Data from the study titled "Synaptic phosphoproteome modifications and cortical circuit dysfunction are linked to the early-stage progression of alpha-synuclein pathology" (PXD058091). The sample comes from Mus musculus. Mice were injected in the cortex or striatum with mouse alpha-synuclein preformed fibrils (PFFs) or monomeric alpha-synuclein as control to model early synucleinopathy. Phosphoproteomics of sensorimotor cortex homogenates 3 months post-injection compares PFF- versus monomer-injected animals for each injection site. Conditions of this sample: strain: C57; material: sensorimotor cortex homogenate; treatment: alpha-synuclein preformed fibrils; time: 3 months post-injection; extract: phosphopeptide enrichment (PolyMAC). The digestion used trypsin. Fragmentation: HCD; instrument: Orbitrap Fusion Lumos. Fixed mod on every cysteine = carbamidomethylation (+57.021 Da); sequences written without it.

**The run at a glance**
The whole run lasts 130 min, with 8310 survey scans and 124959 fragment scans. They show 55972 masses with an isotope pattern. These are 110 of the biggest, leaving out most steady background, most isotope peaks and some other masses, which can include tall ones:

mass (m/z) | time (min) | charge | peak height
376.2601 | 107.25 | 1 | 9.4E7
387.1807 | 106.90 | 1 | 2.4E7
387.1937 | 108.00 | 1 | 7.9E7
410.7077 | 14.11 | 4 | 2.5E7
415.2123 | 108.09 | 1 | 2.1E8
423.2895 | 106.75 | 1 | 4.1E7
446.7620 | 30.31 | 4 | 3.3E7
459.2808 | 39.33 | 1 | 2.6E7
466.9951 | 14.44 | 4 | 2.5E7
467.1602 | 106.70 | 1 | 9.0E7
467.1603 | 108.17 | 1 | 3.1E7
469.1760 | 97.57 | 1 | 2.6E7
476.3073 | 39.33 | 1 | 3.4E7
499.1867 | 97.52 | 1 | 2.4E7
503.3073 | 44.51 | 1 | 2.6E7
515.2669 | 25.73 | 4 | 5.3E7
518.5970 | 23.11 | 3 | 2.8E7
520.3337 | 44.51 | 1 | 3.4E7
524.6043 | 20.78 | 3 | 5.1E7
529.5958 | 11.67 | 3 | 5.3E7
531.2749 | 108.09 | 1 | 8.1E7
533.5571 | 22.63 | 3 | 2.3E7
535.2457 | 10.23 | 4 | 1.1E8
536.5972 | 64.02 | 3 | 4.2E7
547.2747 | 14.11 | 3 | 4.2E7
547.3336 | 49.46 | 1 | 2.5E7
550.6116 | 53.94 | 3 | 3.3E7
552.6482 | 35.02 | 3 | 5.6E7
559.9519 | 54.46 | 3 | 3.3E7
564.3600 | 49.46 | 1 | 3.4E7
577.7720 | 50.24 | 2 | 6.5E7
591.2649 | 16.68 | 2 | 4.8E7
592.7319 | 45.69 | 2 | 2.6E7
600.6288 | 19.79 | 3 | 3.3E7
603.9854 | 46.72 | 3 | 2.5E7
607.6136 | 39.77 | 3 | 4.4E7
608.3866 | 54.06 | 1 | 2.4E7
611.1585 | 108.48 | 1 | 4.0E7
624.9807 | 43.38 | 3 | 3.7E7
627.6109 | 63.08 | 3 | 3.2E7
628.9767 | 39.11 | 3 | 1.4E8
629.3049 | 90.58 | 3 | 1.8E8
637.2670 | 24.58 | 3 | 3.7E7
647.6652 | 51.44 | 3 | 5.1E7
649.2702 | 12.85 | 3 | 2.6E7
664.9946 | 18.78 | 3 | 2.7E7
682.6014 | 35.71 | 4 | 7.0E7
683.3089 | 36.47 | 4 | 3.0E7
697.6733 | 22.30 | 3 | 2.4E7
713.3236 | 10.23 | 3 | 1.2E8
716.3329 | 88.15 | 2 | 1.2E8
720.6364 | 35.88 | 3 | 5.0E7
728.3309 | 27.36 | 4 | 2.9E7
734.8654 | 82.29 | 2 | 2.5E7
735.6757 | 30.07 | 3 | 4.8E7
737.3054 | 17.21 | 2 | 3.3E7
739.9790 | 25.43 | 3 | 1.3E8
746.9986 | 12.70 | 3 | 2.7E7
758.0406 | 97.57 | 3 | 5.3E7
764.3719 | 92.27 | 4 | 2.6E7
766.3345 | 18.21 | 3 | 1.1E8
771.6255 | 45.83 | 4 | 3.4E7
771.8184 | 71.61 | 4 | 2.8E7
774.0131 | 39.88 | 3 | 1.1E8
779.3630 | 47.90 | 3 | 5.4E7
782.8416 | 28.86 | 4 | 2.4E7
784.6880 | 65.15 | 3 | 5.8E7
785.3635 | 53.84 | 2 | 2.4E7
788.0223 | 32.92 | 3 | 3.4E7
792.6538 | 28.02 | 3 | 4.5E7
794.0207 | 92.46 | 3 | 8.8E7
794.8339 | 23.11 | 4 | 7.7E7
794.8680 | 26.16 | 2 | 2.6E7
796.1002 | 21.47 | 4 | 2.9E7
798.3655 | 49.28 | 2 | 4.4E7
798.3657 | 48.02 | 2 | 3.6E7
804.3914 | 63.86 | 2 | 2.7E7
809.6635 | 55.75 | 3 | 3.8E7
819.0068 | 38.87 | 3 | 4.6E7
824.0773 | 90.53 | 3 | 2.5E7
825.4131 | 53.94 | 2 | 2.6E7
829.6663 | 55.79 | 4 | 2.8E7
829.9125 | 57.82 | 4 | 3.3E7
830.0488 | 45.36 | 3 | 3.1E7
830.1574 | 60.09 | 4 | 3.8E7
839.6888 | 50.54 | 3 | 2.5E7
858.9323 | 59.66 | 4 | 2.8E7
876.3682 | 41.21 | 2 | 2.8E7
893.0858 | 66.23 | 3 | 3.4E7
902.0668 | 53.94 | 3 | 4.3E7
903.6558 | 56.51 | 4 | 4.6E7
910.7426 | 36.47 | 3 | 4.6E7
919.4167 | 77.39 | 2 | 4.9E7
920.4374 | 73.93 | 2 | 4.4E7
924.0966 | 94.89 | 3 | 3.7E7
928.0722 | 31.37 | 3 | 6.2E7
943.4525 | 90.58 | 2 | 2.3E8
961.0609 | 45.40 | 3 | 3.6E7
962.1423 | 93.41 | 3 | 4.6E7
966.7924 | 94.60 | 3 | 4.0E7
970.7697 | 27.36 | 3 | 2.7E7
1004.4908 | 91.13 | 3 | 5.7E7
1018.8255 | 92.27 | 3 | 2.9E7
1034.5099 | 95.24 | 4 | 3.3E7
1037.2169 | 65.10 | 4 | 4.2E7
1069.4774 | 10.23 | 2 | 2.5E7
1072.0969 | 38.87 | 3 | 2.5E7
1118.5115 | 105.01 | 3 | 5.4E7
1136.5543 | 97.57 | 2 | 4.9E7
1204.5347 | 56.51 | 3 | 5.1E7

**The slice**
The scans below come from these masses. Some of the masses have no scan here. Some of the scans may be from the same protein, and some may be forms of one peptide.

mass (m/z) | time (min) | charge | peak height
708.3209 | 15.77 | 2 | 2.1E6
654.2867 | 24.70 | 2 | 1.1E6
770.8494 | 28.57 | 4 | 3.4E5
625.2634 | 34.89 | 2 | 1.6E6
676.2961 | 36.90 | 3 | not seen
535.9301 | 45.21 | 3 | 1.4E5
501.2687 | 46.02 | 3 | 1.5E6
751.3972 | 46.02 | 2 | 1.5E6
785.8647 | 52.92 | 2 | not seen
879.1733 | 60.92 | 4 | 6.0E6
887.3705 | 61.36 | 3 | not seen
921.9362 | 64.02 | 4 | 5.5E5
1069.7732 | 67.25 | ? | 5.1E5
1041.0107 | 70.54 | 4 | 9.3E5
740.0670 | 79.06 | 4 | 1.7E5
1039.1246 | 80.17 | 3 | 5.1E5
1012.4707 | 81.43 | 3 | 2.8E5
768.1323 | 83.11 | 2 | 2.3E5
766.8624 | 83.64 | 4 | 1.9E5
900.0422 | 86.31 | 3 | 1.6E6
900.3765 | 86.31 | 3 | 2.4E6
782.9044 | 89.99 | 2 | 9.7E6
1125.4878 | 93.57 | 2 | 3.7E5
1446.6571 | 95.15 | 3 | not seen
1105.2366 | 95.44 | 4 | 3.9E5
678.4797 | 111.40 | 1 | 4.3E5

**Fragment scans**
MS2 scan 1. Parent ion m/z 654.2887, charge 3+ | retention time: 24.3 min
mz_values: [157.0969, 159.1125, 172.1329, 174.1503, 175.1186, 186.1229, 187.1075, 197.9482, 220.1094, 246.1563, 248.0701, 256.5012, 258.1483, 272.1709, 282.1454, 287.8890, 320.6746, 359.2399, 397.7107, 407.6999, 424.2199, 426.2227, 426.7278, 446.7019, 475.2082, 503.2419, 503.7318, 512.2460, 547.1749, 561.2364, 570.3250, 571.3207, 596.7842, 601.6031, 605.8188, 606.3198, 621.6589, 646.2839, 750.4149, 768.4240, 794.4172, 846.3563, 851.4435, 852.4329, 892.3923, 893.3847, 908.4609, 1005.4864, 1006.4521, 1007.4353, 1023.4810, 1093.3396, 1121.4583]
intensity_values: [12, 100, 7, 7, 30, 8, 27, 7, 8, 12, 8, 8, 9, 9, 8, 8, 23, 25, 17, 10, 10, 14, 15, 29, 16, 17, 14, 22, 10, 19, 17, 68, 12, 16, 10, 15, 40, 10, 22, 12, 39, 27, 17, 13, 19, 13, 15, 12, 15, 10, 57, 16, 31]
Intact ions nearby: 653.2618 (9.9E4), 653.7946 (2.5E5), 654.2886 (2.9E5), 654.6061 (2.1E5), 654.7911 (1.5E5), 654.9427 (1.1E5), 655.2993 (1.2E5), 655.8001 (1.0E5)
Possible sequences:
1. [+42.0106]-GRYRS[+79.9663]VNGGPGS[+79.9663]PDLAR [highly likely]
2. [+42.0106]-GRY[+79.9663]RSVNGGPGS[+79.9663]PDLAR [less likely]
Too few site-determining ions to place the modification firmly.
Annotated peaks, assuming the first:
175.1186: y1 +R
246.1563: y2 +A
359.2399: y3 +L
571.3207: y5 +PD
892.3923: y8 +PGS[+79.9663]
446.7019: y8²⁺
475.2082: y9²⁺ +G
320.6746: y6-H3PO4²⁺
794.4172: y8-H3PO4
397.7107: y8-H3PO4²⁺
851.4435: y9-H3PO4
426.2227: y9-H3PO4²⁺
908.4609: y10-H3PO4
426.7278: y9-H3PO4²⁺+i

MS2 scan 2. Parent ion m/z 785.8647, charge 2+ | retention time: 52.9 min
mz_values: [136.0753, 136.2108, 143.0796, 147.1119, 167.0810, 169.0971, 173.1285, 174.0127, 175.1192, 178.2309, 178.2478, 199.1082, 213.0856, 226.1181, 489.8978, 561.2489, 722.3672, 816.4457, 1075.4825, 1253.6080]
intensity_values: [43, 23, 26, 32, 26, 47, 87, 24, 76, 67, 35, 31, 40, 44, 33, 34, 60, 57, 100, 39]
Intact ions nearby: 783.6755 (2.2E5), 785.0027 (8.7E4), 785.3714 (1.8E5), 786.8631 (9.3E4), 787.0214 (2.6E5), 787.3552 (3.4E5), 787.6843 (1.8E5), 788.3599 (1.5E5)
Possible sequences: no peptide assigned

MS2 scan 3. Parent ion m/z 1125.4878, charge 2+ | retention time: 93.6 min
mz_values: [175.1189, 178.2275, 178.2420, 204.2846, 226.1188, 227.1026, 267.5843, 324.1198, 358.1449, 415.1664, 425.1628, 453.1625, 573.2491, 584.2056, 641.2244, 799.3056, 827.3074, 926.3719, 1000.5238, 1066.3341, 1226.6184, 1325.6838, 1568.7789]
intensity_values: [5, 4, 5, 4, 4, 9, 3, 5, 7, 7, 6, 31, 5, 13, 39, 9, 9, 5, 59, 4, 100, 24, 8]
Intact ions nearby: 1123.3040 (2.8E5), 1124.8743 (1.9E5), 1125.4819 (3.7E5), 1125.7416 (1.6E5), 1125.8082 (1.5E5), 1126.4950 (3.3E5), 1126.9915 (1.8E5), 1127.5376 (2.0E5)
Possible sequences:
1. [+42.0106]-S[+79.9663]DPEMGWVPEPPAMTLGASR [highly likely]
Annotated peaks:
175.1189: y1 +R
1000.5238: y10
1226.6184: y12 +PE
1325.6838: y13 +V
1568.7789: y15 +GW
324.1198: b3-H3PO4
453.1625: b4-H3PO4
584.2056: b5-H3PO4
641.2244: b6-H3PO4
827.3074: b7-H3PO4
926.3719: b8-H3PO4
227.1026: int. PE
358.1449: int. PEM
415.1664: int. PEMG

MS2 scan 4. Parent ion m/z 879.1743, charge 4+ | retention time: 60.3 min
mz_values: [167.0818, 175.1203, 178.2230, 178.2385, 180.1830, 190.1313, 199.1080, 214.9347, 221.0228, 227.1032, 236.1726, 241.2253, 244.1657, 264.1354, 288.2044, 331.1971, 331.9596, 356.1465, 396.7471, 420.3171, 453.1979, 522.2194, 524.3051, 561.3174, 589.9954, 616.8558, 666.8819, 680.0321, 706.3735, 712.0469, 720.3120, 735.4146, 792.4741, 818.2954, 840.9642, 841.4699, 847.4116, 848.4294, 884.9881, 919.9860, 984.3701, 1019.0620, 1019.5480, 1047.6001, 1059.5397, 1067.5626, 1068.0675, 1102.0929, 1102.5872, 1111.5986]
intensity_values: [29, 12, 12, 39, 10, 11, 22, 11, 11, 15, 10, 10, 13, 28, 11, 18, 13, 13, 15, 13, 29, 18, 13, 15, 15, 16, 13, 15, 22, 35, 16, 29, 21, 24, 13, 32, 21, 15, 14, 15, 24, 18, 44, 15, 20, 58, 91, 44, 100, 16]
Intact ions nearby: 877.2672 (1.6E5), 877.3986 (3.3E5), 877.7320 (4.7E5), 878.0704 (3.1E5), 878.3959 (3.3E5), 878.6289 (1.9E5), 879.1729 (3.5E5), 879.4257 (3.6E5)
Possible sequences: no peptide assigned

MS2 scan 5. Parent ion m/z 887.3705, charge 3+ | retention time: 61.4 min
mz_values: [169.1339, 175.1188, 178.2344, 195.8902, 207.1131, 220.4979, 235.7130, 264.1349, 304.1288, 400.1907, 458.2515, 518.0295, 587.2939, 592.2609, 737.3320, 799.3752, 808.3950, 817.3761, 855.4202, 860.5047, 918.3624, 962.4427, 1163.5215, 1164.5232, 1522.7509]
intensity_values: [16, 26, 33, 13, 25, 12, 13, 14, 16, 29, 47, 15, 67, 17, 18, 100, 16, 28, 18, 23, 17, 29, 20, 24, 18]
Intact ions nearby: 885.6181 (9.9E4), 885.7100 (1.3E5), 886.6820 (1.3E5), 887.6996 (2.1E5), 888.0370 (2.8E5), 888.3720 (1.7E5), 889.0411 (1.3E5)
Possible sequences:
1. SFS[+79.9663]VEREPQENNSNYPDEPWR [more likely than not]
2. S[+79.9663]FSVEREPQENNSNYPDEPWR [less likely]
Too few site-determining ions to place the modification firmly.
Annotated peaks, assuming the first:
175.1188: y1 +R
458.2515: y3 +PW
587.2939: y4 +E
799.3752: y6 +PD
400.1907: y6²⁺
962.4427: y7 +Y
1163.5215: y9 +SN
1164.5232: y19-H3PO4²⁺
304.1288: b3-H3PO4
207.1131: a2

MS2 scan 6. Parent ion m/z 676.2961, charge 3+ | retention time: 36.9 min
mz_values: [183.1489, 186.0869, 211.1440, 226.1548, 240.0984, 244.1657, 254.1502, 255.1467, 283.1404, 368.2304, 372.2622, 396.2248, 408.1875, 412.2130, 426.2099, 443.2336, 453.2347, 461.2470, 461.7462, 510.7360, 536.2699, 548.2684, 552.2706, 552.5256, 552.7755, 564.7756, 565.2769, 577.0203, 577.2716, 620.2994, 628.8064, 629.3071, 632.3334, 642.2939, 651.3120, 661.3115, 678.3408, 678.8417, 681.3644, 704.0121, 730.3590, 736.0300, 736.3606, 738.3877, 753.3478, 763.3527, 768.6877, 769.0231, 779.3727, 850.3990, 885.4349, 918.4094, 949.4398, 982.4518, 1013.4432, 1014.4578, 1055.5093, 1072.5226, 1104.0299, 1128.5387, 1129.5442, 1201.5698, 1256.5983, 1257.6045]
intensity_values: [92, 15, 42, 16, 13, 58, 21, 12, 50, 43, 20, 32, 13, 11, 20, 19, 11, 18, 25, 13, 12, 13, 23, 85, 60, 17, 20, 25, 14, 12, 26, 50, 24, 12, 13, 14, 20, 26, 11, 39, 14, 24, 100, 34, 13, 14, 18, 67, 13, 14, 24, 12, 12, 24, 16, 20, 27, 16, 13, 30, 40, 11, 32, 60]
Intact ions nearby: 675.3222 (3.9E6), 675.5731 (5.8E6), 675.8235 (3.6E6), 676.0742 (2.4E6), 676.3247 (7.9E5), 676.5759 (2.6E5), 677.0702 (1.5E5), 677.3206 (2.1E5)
Possible sequences: unassigned

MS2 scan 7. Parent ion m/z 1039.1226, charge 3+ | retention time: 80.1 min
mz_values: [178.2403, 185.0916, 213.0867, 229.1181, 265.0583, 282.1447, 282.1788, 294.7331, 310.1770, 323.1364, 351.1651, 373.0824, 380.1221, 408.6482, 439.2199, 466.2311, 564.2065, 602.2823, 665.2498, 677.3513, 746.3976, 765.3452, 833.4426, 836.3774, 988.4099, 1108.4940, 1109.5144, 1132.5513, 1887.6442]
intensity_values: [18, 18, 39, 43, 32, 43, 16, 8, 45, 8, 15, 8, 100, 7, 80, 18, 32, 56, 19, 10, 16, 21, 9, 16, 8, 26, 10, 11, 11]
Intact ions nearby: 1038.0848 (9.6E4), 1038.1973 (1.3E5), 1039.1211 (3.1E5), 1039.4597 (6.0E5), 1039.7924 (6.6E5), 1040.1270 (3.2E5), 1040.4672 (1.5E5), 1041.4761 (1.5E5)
Possible sequences:
1. [-17.0265]-QVVEYYASQGIS[+79.9663]PGAPRPSTPAMTPSPS[+79.9663]P [about even]
2. [-17.0265]-QVVEYYASQGISPGAPRPST[+79.9663]PAMTPSPS[+79.9663]P [less likely]
3. [-17.0265]-QVVEYYASQGISPGAPRPS[+79.9663]TPAMTPSPS[+79.9663]P [less likely]
4. [-17.0265]-QVVEYYASQGISPGAPRPSTPAMT[+79.9663]PSPS[+79.9663]P [less likely]
Too few site-determining ions to place the modification firmly.
Annotated peaks, assuming the first:
380.1221: y3 +PS[+79.9663]P
564.2065: y5 +PS
665.2498: y6 +T
310.1770: b3 +[-17.0265]-QVV
439.2199: b4 +E
602.2823: b5 +Y
765.3452: b6 +Y
836.3774: b7 +A
1108.4940: b10 +SQG
185.0916: y2-H3PO4
265.0583: y2-H2O
282.1447: y3-H3PO4
466.2311: y5-H3PO4
282.1788: a3
229.1181: int. VE

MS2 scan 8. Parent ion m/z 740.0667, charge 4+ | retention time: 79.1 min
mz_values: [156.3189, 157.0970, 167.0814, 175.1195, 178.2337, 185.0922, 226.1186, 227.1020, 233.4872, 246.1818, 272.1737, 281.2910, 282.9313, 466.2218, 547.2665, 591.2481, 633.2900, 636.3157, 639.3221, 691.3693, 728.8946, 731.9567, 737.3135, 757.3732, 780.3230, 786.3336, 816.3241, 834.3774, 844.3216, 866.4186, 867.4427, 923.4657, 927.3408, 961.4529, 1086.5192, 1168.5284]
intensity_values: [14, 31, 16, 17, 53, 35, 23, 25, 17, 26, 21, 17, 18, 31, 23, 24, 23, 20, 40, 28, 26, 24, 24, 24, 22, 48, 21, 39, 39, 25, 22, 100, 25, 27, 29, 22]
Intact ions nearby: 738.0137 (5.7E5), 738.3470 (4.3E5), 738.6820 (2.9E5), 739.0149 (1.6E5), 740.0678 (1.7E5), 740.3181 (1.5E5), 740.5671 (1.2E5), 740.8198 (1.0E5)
Possible sequences:
1. MKDSENKGASS[+79.9663]PDMEPSYGGGLFDMVK [more likely than not]
2. MKDSENKGAS[+79.9663]SPDMEPSYGGGLFDMVK [less likely]
Too few site-determining ions to place the modification firmly.
Annotated peaks, assuming the first:
246.1818: y2 +VK
639.3221: y5 +FDM
923.4657: y9
1086.5192: y10 +Y
591.2481: b5
961.4529: b9
844.3216: b15²⁺
927.3408: b17-H2O²⁺

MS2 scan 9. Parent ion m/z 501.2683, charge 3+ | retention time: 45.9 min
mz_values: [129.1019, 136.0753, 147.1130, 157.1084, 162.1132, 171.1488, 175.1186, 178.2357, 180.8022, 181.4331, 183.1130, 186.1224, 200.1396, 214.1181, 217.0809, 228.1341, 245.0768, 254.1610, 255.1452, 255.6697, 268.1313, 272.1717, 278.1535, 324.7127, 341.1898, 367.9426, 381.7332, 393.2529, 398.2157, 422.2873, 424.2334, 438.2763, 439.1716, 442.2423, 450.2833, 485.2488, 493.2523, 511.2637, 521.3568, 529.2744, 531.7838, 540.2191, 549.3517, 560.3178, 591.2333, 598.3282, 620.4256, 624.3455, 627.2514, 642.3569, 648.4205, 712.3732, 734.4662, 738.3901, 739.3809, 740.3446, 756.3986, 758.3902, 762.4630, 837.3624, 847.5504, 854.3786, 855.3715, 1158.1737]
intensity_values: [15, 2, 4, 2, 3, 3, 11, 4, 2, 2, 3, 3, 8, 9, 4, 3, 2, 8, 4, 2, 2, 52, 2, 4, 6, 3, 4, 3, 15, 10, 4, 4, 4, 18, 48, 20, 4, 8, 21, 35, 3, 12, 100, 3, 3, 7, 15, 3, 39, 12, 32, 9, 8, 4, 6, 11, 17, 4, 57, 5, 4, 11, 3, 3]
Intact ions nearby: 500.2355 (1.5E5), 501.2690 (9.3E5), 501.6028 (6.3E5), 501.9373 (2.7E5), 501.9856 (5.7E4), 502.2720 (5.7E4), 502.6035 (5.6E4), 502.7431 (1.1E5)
Possible sequences:
1. RPPVVVNLSTS[+79.9663]PR [almost certain]
Annotated peaks:
175.1186: y1 +R
272.1717: y2 +P
439.1716: y3 +S[+79.9663]
540.2191: y4 +T
627.2514: y5 +S
854.3786: y7 +NL
254.1610: b2 +RP
450.2833: b4 +PV
549.3517: b5 +V
648.4205: b6 +V
324.7127: b6²⁺
762.4630: b7 +N
381.7332: b7²⁺
438.2763: b8²⁺ +L
157.1084: y1-H2O
255.1452: y2-NH3
341.1898: y3-H3PO4
442.2423: y4-H3PO4
529.2744: y5-H3PO4
642.3569: y6-H3PO4
756.3986: y7-H3PO4
422.2873: a4
521.3568: a5
620.4256: a6
734.4662: a7
186.1224: int. VN-CO
200.1396: int. NL-CO
214.1181: int. VN
228.1341: int. NL
393.2529: int. PPVV

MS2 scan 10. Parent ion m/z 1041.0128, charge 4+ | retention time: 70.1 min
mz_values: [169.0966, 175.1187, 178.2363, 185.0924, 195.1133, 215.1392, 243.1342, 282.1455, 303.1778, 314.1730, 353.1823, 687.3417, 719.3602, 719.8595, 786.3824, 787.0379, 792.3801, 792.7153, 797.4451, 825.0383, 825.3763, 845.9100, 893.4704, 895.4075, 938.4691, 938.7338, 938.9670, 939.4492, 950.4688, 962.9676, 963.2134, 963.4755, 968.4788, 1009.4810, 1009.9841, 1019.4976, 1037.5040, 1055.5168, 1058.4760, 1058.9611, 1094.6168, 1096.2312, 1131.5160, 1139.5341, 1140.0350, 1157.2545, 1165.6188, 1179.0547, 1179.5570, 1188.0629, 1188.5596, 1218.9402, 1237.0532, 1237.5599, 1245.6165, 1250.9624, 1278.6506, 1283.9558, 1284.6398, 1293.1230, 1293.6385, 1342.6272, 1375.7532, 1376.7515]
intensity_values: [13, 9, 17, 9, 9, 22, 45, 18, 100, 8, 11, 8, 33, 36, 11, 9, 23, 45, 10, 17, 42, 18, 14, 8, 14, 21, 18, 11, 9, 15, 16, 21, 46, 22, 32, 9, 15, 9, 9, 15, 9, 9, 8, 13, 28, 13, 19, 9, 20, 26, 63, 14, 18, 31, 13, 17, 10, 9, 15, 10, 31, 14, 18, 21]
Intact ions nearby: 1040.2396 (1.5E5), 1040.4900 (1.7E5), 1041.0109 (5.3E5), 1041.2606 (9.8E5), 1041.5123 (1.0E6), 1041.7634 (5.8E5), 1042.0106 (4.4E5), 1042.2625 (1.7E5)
Possible sequences:
1. LEAPPSPSLGSGLGSKPLPPYPTEPSS[+79.9663]PERSPPSPATDQR [about even]
2. LEAPPSPSLGSGLGSKPLPPYPTEPS[+79.9663]SPERSPPSPATDQR [less likely]
Too few site-determining ions to place the modification firmly.
Annotated peaks, assuming the first:
175.1187: y1 +R
303.1778: y2 +Q
687.3417: y6
968.4788: y9 +PPS
1055.5168: y10 +S
719.3602: y13²⁺ +PER
1058.4760: y19²⁺
1237.0532: y22²⁺ +PPY
825.0383: y22³⁺
243.1342: b2 +LE
314.1730: b3 +A
950.4688: y9-H2O
1037.5040: y10-H2O
845.9100: y16-H3PO4²⁺
1009.4810: y19-H3PO4²⁺
1139.5341: y21-H3PO4²⁺
1188.0629: y22-H3PO4²⁺
1293.1230: y24-H3PO4²⁺
215.1392: a2
282.1455: int. PPS
353.1823: int. APPS
719.8595: y13²⁺+i
825.3763: y22³⁺+i
1009.9841: y19-H3PO4²⁺+i
1140.0350: y21-H3PO4²⁺+i
1188.5596: y22-H3PO4²⁺+i
1237.5599: y22²⁺+i

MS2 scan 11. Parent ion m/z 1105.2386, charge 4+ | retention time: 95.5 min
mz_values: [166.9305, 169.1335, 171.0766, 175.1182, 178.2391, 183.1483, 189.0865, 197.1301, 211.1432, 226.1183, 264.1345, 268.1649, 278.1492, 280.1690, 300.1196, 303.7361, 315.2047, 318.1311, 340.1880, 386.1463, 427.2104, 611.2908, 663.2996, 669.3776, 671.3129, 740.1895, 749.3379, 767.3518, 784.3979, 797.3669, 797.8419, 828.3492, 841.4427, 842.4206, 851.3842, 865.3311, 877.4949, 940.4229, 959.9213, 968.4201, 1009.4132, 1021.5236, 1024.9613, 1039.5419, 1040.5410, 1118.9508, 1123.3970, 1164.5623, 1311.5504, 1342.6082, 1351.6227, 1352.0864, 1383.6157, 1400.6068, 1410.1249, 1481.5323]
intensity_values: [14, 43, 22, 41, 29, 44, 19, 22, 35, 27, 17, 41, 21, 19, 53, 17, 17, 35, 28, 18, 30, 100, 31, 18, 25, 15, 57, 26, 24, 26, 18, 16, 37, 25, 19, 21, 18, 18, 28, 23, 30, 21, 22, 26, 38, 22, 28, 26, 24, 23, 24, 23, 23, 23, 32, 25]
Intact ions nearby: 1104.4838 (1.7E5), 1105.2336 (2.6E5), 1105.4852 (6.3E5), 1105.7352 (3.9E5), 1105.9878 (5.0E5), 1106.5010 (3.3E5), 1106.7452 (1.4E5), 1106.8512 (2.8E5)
Possible sequences:
1. TSEFPTPLFSGPLEPVACGSVISEGS[+79.9663]PLTEQEESS[+79.9663]PSHDR [less likely]
2. TSEFPTPLFSGPLEPVACGSVIS[+79.9663]EGSPLTEQEESS[+79.9663]PSHDR [less likely]
3. TSEFPTPLFSGPLEPVACGS[+79.9663]VISEGSPLTEQEESS[+79.9663]PSHDR [less likely]
4. TSEFPTPLFSGPLEPVACGSVISEGS[+79.9663]PLTEQEES[+79.9663]SPSHDR [less likely]
Too few site-determining ions to place the modification firmly.
Annotated peaks, assuming the first:
175.1182: y1 +R
427.2104: y3 +HD
611.2908: y5 +PS
865.3311: y7 +SS[+79.9663]
1123.3970: y9 +EE
1481.5323: y12 +TEQ
189.0865: b2 +TS
318.1311: b3 +E
663.2996: b6 +FPT
1164.5623: b11
767.3518: y7-H3PO4
797.3669: y14-H3PO4²⁺
171.0766: b2-H2O
300.1196: b3-H2O
268.1649: int. GPL
340.1880: int. PLE

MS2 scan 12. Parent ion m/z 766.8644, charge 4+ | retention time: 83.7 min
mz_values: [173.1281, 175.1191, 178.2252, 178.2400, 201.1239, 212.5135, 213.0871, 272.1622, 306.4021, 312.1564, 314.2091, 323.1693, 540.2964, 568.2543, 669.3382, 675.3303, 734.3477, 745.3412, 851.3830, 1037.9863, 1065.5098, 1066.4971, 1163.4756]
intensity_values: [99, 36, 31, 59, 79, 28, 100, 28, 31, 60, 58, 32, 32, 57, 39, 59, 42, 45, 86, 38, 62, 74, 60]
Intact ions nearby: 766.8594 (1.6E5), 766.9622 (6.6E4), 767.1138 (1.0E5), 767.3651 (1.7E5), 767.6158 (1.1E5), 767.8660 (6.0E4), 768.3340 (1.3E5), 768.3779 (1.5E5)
Possible sequences:
1. SLLLADSNGYTNLPDVVQPSHS[+79.9663]PTENSK with an M+1 precursor [about even]
2. SLLLADSNGYTNLPDVVQPS[+79.9663]HSPTENSK with an M+1 precursor [less likely]
Too few site-determining ions to place the modification firmly.
Annotated peaks, assuming the first:
675.3303: y6
1163.4756: y10
745.3412: y13²⁺ +VVQ
851.3830: y15²⁺ +PD
201.1239: b2 +SL
314.2091: b3 +L
1065.5098: y10-H3PO4
173.1281: a2
213.0871: int. PD
312.1564: int. PDV

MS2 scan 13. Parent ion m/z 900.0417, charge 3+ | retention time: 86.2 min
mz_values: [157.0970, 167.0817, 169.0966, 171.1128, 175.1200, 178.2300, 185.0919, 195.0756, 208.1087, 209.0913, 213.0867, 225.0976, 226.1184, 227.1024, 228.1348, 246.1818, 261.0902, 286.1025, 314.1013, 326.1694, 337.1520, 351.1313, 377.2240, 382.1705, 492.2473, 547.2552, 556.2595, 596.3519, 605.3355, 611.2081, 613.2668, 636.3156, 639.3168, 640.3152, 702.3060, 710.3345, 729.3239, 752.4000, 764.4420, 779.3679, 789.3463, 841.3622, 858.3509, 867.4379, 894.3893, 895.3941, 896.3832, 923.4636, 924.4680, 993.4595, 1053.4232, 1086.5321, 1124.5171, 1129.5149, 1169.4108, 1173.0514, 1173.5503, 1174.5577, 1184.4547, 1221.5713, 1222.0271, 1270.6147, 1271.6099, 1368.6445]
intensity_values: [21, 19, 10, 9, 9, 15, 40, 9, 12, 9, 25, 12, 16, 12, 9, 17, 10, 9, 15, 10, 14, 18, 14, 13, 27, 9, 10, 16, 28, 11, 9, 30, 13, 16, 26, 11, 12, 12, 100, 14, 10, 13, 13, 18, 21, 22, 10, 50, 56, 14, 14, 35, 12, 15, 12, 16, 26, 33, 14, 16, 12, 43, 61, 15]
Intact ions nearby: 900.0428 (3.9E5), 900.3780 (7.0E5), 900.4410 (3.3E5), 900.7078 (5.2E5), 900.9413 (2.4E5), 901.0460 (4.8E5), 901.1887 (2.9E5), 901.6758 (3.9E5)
Possible sequences:
1. DSENKGASS[+79.9663]PDMEPSYGGGLFDMVK [highly likely]
Annotated peaks:
246.1818: y2 +VK
377.2240: y3 +M
492.2473: y4 +D
639.3168: y5 +F
752.4000: y6 +L
923.4636: y9 +GGG
1086.5321: y10 +Y
1173.5503: y11 +S
1270.6147: y12 +P
702.3060: b7
789.3463: b8 +S
314.1013: b3-H2O
613.2668: b6-H2O
858.3509: b9-H3PO4
228.1348: int. GGL
924.4680: y9+i
1174.5577: y11+i
1271.6099: y12+i

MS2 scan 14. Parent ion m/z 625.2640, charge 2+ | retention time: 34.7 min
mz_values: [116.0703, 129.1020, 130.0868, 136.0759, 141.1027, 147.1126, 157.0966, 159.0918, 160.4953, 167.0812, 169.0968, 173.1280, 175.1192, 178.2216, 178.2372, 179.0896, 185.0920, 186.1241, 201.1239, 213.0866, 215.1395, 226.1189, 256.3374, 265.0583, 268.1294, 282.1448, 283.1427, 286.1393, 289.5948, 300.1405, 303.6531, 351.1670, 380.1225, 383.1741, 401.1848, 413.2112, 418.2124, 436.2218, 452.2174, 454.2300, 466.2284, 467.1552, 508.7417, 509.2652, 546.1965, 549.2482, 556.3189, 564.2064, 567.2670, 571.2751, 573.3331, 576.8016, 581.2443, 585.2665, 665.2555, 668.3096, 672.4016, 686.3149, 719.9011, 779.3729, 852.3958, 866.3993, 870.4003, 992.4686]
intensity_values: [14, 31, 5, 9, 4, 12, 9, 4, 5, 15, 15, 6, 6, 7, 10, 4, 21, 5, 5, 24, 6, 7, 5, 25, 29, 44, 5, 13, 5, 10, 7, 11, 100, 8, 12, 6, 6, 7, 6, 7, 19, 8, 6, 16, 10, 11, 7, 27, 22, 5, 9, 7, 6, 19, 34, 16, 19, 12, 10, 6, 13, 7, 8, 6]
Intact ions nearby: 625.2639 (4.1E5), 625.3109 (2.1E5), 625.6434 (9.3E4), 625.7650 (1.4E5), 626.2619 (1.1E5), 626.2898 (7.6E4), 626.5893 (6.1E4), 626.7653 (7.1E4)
Possible sequences:
1. PSTPAMTPSPS[+79.9663]P [almost certain]
Annotated peaks:
116.0703: y1 +P
380.1225: y3 +PS[+79.9663]
467.1552: y4 +S
564.2064: y5 +P
665.2555: y6 +T
185.0920: b2 +PS
286.1393: b3 +T
454.2300: b5 +PA
585.2665: b6 +M
686.3149: b7 +T
870.4003: b9 +PS
265.0583: y2-H2O
282.1448: y3-H3PO4
466.2284: y5-H3PO4
546.1965: y5-H2O
866.3993: y9-H3PO4
167.0812: b2-H2O
268.1294: b3-H2O
436.2218: b5-H2O
567.2670: b6-H2O
668.3096: b7-H2O
852.3958: b9-H2O
157.0966: a2
141.1027: int. PA-CO
169.0968: int. PA
401.1848: int. TPAM

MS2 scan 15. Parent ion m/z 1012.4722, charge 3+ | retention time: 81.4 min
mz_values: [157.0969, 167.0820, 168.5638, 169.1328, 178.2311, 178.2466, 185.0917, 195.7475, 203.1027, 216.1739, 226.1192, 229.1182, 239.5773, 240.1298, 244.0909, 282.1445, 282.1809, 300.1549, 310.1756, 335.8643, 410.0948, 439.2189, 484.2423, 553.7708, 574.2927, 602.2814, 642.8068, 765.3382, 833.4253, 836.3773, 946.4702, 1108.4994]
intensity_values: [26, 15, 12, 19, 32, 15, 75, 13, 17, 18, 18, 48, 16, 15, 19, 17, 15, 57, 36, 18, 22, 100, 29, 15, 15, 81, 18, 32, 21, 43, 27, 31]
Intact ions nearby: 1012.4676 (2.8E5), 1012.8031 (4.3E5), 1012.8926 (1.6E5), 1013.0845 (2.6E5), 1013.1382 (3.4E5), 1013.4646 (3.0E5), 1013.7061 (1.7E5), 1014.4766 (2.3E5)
Possible sequences:
1. [-17.0265]-QVVEYYASQGIS[+79.9663]PGAPRPSTPAMTPSPSP [about even]
2. [-17.0265]-QVVEYYASQGISPGAPRPST[+79.9663]PAMTPSPSP [less likely]
3. [-17.0265]-QVVEYYASQGISPGAPRPSTPAMT[+79.9663]PSPSP [less likely]
4. [-17.0265]-QVVEYYASQGISPGAPRPS[+79.9663]TPAMTPSPSP [less likely]
Too few site-determining ions to place the modification firmly.
Annotated peaks, assuming the first:
203.1027: y2 +SP
300.1549: y3 +P
484.2423: y5 +PS
310.1756: b3 +[-17.0265]-QVV
439.2189: b4 +E
602.2814: b5 +Y
765.3382: b6 +Y
836.3773: b7 +A
1108.4994: b10 +SQG
185.0917: y2-H2O
282.1445: y3-H2O
282.1809: a3
226.1192: int. PGA
229.1182: int. VE

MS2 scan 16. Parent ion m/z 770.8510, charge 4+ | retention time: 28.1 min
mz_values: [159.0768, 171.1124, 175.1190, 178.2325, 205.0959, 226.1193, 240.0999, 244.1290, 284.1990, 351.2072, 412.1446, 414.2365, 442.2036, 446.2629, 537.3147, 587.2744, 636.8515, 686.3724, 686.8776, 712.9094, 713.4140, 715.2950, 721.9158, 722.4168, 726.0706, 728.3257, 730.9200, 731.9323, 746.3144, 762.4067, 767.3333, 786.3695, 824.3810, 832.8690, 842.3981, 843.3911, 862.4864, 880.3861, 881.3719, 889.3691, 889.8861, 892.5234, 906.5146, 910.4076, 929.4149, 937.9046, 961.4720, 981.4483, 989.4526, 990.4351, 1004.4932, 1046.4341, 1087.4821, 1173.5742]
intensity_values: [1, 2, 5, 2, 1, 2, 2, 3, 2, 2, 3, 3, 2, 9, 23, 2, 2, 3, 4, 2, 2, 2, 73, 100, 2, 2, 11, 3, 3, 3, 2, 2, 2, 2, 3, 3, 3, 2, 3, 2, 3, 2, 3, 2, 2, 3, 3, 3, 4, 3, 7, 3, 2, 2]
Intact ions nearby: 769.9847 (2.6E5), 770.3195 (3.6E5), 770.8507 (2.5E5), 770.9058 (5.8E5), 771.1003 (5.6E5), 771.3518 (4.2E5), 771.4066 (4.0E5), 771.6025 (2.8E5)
Possible sequences:
1. KDAVQQDGFNSLNTAHTTENHGTGN[+0.9840]HSAQ [more likely than not]
2. KDAVQQDGFNSLNTAHTTEN[+0.9840]HGTGNHSAQ [less likely]
Too few site-determining ions to place the modification firmly.
Annotated peaks, assuming the first:
442.2036: y4
715.2950: y7 +TGN[+0.9840]
746.3144: y14²⁺
889.3691: y17²⁺ +NTA
244.1290: b2 +KD
414.2365: b4 +AV
842.3981: b8
989.4526: b9 +F
880.3861: b25³⁺
226.1193: b2-H2O
824.3810: b8-H2O
786.3695: b15-H2O²⁺
961.4720: a9

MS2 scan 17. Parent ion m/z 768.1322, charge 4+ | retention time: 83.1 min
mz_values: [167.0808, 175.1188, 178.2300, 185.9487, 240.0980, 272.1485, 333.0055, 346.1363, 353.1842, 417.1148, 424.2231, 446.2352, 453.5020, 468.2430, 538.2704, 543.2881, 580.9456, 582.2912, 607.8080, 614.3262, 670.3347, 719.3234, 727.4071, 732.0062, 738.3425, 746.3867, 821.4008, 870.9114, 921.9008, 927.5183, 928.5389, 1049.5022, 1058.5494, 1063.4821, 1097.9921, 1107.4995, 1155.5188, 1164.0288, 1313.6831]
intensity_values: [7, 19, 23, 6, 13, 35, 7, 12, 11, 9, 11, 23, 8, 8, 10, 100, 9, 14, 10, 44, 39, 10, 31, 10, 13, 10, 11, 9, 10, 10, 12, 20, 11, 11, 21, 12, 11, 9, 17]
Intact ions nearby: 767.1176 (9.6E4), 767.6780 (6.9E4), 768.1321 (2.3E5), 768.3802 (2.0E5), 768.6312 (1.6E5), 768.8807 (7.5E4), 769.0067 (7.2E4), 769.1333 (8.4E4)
Possible sequences:
1. QQIAMSAIVRS[+79.9663]PEHQPSAMSLLAPPSSR [about even]
2. QQIAMS[+79.9663]AIVRSPEHQPSAMSLLAPPSSR [less likely]
Too few site-determining ions to place the modification firmly.
Annotated peaks, assuming the first:
175.1188: y1 +R
446.2352: y4 +PSS
543.2881: y5 +P
272.1485: y5²⁺
614.3262: y6 +A
727.4071: y7 +L
927.5183: y9 +SL
1058.5494: y10 +M
1313.6831: y13 +PSA
240.0980: b2-NH3
353.1842: b3-NH3
424.2231: b4-NH3
1063.4821: b19-NH3²⁺

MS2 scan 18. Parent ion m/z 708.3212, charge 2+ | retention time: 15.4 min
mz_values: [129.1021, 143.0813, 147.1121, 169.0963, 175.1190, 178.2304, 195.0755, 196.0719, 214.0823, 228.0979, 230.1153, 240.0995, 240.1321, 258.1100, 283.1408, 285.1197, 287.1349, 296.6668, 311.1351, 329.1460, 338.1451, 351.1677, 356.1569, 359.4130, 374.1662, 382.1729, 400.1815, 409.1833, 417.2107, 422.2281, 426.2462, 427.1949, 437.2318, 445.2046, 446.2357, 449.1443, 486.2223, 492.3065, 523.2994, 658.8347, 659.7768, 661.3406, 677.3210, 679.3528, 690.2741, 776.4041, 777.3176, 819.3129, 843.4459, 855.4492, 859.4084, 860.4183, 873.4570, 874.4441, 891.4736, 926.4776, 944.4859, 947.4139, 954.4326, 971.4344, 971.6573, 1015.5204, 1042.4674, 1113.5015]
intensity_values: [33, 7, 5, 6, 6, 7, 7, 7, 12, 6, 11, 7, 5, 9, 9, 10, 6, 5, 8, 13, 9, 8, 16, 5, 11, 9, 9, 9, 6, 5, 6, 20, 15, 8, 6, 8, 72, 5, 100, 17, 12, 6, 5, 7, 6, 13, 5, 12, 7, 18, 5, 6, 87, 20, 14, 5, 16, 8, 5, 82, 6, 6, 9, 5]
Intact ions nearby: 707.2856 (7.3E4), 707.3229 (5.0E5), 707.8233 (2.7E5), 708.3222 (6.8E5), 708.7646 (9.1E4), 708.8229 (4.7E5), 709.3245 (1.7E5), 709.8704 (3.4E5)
Possible sequences:
1. GSSAAAPPSS[+79.9663]PPPGR [more likely than not]
2. GSSAAAPPS[+79.9663]SPPPGR [less likely]
Too few site-determining ions to place the modification firmly.
Annotated peaks, assuming the first:
175.1190: y1 +R
426.2462: y4 +PPG
523.2994: y5 +P
971.4344: y9
486.2223: y9²⁺
1042.4674: y10 +A
1113.5015: y11 +A
374.1662: b5
445.2046: b6 +A
679.3528: y7-H3PO4
776.4041: y8-H3PO4
873.4570: y9-H3PO4
437.2318: y9-H3PO4²⁺
944.4859: y10-H3PO4
1015.5204: y11-H3PO4
214.0823: b3-H2O
285.1197: b4-H2O
356.1569: b5-H2O
427.1949: b6-H2O
417.2107: a6
143.0813: int. AA
169.0963: int. AP
230.1153: int. SAA
240.1321: int. AAP
449.1443: int. PPSS[+79.9663]

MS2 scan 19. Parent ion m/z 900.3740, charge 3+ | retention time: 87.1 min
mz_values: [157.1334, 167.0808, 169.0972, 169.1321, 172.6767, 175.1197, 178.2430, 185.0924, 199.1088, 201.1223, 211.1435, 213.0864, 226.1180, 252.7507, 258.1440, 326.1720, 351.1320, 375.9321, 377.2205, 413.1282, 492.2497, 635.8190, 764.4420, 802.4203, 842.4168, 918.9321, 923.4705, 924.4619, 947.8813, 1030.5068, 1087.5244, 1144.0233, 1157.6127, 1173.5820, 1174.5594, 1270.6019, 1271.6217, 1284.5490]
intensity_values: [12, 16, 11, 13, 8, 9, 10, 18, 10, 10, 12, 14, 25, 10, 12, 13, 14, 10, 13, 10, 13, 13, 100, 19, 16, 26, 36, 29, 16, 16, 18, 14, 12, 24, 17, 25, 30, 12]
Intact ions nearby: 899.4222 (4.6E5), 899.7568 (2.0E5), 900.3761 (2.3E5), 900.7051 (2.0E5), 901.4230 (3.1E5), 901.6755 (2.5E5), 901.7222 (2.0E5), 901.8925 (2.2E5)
Possible sequences:
1. DSENKGASS[+79.9663]PDMEPSYGGGLFDMVK with an M+1 precursor [less likely]
2. DS[+79.9663]ENKGASSPDMEPSYGGGLFDMVK with an M+1 precursor [less likely]
3. DSENKGAS[+79.9663]SPDMEPSYGGGLFDMVK with an M+1 precursor [less likely]
Too few site-determining ions to place the modification firmly.
Annotated peaks, assuming the first:
377.2205: y3 +MVK
492.2497: y4 +D
923.4705: y9
1173.5820: y11 +SY
1270.6019: y12 +P
635.8190: y12²⁺

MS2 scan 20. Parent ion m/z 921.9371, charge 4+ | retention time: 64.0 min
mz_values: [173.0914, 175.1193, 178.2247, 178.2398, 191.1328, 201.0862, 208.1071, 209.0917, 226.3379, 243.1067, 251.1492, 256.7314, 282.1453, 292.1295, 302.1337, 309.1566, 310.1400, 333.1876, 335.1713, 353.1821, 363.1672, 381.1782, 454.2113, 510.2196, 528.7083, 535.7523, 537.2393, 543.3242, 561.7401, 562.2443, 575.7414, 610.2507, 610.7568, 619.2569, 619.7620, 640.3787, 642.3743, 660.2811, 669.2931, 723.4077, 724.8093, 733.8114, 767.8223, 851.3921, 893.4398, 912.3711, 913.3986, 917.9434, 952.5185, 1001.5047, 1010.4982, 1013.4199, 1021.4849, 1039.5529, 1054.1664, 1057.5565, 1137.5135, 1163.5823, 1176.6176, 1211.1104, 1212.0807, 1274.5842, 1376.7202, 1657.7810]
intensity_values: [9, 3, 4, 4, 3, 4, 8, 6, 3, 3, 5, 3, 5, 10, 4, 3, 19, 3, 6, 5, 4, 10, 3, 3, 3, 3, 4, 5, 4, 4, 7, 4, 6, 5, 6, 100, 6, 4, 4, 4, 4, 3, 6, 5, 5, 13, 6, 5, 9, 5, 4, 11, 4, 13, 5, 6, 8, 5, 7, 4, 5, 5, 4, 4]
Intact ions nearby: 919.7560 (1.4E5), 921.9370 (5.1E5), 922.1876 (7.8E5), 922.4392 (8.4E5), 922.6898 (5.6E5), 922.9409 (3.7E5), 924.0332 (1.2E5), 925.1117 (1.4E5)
Possible sequences:
1. QPTAEGSGSDTHSVESLTAQNLSLHSGTAT[+79.9663]PPLTGR [more likely than not]
2. QPTAEGSGSDTHSVESLTAQNLSLHSGT[+79.9663]ATPPLTGR [less likely]
Too few site-determining ions to place the modification firmly.
Annotated peaks, assuming the first:
175.1193: y1 +R
333.1876: y3 +TG
543.3242: y5 +PL
640.3787: y6 +P
1137.5135: y11
1274.5842: y12 +H
1001.5047: y19²⁺
723.4077: y7-H3PO4
952.5185: y10-H3PO4
1039.5529: y11-H3PO4
1176.6176: y12-H3PO4
1376.7202: y14-H3PO4
208.1071: b2-H2O
209.0917: b2-NH3
309.1566: b3-H2O
310.1400: b3-NH3
381.1782: b4-NH3
510.2196: b5-NH3
912.3711: b10-H2O
1013.4199: b11-H2O
575.7414: b12-H2O²⁺
619.2569: b13-H2O²⁺
669.2931: b14-NH3²⁺
733.8114: b15-NH3²⁺
173.0914: int. TA
201.0862: int. AE
243.1067: int. QN
251.1492: int. LH
302.1337: int. TAE
619.7620: b13-H2O²⁺+i

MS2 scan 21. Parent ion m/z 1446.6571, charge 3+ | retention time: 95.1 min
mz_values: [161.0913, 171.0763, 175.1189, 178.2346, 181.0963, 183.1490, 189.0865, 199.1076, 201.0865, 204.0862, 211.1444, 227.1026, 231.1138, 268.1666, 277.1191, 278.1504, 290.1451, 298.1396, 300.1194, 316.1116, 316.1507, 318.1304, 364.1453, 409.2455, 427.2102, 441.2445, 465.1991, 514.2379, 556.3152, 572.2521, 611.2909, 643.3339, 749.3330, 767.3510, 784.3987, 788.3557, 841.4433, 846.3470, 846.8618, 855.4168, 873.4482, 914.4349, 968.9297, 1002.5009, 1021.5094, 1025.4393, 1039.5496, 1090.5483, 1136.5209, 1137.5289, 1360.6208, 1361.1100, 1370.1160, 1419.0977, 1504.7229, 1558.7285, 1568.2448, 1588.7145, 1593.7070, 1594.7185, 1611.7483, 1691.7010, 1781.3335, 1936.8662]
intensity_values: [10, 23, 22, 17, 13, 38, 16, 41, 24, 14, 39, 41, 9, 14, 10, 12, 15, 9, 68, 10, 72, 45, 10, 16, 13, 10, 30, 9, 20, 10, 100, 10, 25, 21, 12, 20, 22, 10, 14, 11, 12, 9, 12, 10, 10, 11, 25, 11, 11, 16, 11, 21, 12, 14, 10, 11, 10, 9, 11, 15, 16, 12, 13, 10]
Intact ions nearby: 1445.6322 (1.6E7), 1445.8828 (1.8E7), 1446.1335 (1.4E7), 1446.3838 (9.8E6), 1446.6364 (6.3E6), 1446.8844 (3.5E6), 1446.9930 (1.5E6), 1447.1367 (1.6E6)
Possible sequences:
1. TSEFPTPLFSGPLEPVACGSVISEGSPLTEQEESS[+79.9663]PSHDR [more likely than not]
2. TSEFPTPLFSGPLEPVACGSVISEGSPLTEQEES[+79.9663]SPSHDR [less likely]
Too few site-determining ions to place the modification firmly.
Annotated peaks, assuming the first:
175.1189: y1 +R
290.1451: y2 +D
427.2102: y3 +H
514.2379: y4 +S
611.2909: y5 +P
1691.7010: y14
846.3470: y14²⁺
189.0865: b2 +TS
318.1304: b3 +E
465.1991: b4 +F
873.4482: b8
767.3510: y7-H3PO4
1025.4393: y9-H3PO4
1593.7070: y14-H3PO4
171.0763: b2-H2O
300.1194: b3-H2O
855.4168: b8-H2O
1002.5009: b9-H2O
161.0913: a2
268.1666: int. GPL
409.2455: int. PTPL
556.3152: int. PTPLF
572.2521: int. PVACGS
1594.7185: y14-H3PO4+i

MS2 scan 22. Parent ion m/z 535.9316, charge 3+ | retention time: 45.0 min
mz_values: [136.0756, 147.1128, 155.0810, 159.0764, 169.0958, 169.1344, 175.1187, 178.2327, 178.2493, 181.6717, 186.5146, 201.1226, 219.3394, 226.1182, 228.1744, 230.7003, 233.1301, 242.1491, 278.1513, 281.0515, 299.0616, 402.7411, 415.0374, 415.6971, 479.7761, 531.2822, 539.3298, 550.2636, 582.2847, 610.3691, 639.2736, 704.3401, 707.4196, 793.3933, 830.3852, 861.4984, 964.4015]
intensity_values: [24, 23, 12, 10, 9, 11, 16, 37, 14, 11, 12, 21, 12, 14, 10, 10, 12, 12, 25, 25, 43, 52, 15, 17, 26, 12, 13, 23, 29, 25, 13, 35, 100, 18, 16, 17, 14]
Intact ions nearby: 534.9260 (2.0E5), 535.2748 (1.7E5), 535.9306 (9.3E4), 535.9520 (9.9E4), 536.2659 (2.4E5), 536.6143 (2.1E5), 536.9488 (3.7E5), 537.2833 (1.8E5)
Possible sequences:
1. GSPS[+79.9663]PAAPGPPAGPLPR [about even]
2. GS[+79.9663]PSPAAPGPPAGPLPR [less likely]
Too few site-determining ions to place the modification firmly.
Annotated peaks, assuming the first:
175.1187: y1 +R
539.3298: y5
610.3691: y6 +A
707.4196: y7 +P
402.7411: y8²⁺ +P
861.4984: y9 +G
479.7761: y10²⁺ +P
550.2636: b7-H3PO4
704.3401: b9-H3PO4
226.1182: int. APG

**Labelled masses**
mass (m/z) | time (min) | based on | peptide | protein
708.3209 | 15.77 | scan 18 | GSSAAAPPSS[+79.9663]PPPGR (site uncertain) | Stk32c
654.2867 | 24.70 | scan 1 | [+42.0106]-GRYRS[+79.9663]VNGGPGS[+79.9663]PDLAR (site uncertain) | Pcdh7
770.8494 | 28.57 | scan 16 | KDAVQQDGFNSLNTAHTTENHGTGN[+0.9840]HSAQ (uncertain) | Ppp3cb, if the peptide is right
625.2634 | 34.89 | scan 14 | PSTPAMTPSPS[+79.9663]P | Cpne6
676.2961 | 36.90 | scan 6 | unlabelled | -
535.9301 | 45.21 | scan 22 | GSPS[+79.9663]PAAPGPPAGPLPR (site uncertain) | Carmil2 (or a close relative)
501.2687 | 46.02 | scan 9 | RPPVVVNLSTS[+79.9663]PR | Ajm1
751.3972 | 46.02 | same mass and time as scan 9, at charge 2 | RPPVVVNLSTS[+79.9663]PR | Ajm1
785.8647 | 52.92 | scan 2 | unlabelled | -
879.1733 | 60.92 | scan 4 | unlabelled | -
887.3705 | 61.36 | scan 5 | SFS[+79.9663]VEREPQENNSNYPDEPWR (site uncertain) | Reps2
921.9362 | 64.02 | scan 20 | QPTAEGSGSDTHSVESLTAQNLSLHSGTAT[+79.9663]PPLTGR (site uncertain) | Clip2
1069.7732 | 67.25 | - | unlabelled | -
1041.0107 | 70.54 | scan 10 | LEAPPSPSLGSGLGSKPLPPYPTEPSS[+79.9663]PERSPPSPATDQR (site uncertain) | Carmil2 (or a close relative)
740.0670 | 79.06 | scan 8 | MKDSENKGASS[+79.9663]PDMEPSYGGGLFDMVK (site uncertain) | Dnajc6
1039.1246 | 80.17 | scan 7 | [-17.0265]-QVVEYYASQGIS[+79.9663]PGAPRPSTPAMTPSPS[+79.9663]P (site uncertain) | Cpne6
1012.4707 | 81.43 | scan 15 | [-17.0265]-QVVEYYASQGIS[+79.9663]PGAPRPSTPAMTPSPSP (site uncertain) | Cpne6
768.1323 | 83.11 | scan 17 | QQIAMSAIVRS[+79.9663]PEHQPSAMSLLAPPSSR (site uncertain) | Cit
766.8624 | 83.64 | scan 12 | SLLLADSNGYTNLPDVVQPSHS[+79.9663]PTENSK with an M+1 precursor (only a guess) | Mink1, if the peptide is right
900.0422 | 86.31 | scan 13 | DSENKGASS[+79.9663]PDMEPSYGGGLFDMVK | Dnajc6
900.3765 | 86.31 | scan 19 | DSENKGASS[+79.9663]PDMEPSYGGGLFDMVK with an M+1 precursor (only a guess) | Dnajc6, if the peptide is right
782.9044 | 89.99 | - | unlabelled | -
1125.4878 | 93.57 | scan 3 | [+42.0106]-S[+79.9663]DPEMGWVPEPPAMTLGASR | Cpne6
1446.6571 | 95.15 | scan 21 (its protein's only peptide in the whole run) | TSEFPTPLFSGPLEPVACGSVISEGSPLTEQEESS[+79.9663]PSHDR (site uncertain) | Srpk2 (rests on one peptide)
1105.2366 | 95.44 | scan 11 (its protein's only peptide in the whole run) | TSEFPTPLFSGPLEPVACGSVISEGS[+79.9663]PLTEQEESS[+79.9663]PSHDR (only a guess) | Srpk2, if the peptide is right (rests on one peptide)
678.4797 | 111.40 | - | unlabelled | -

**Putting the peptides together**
- Scans 3, 7, 14 and 15: 3 peptides of Copine-6 (Cpne6, Q9Z140). These scans cover residues 2-21 and 529-557 of its 557 residues.
- Scans 8 and 13: 2 peptides of Auxilin (Dnajc6, Q80TZ3). These scans cover residues 26-52 of its 938 residues. Scan 19 may belong here too.
- Scans 10 and 22: 2 peptides of Isoform 2 of Capping protein, Arp2/3 and myosin-I linker protein 2 (Carmil2, Q3V3V9-2). These scans cover residues 320-336 and 693-732 of its 738 residues. Each could also come from a close relative.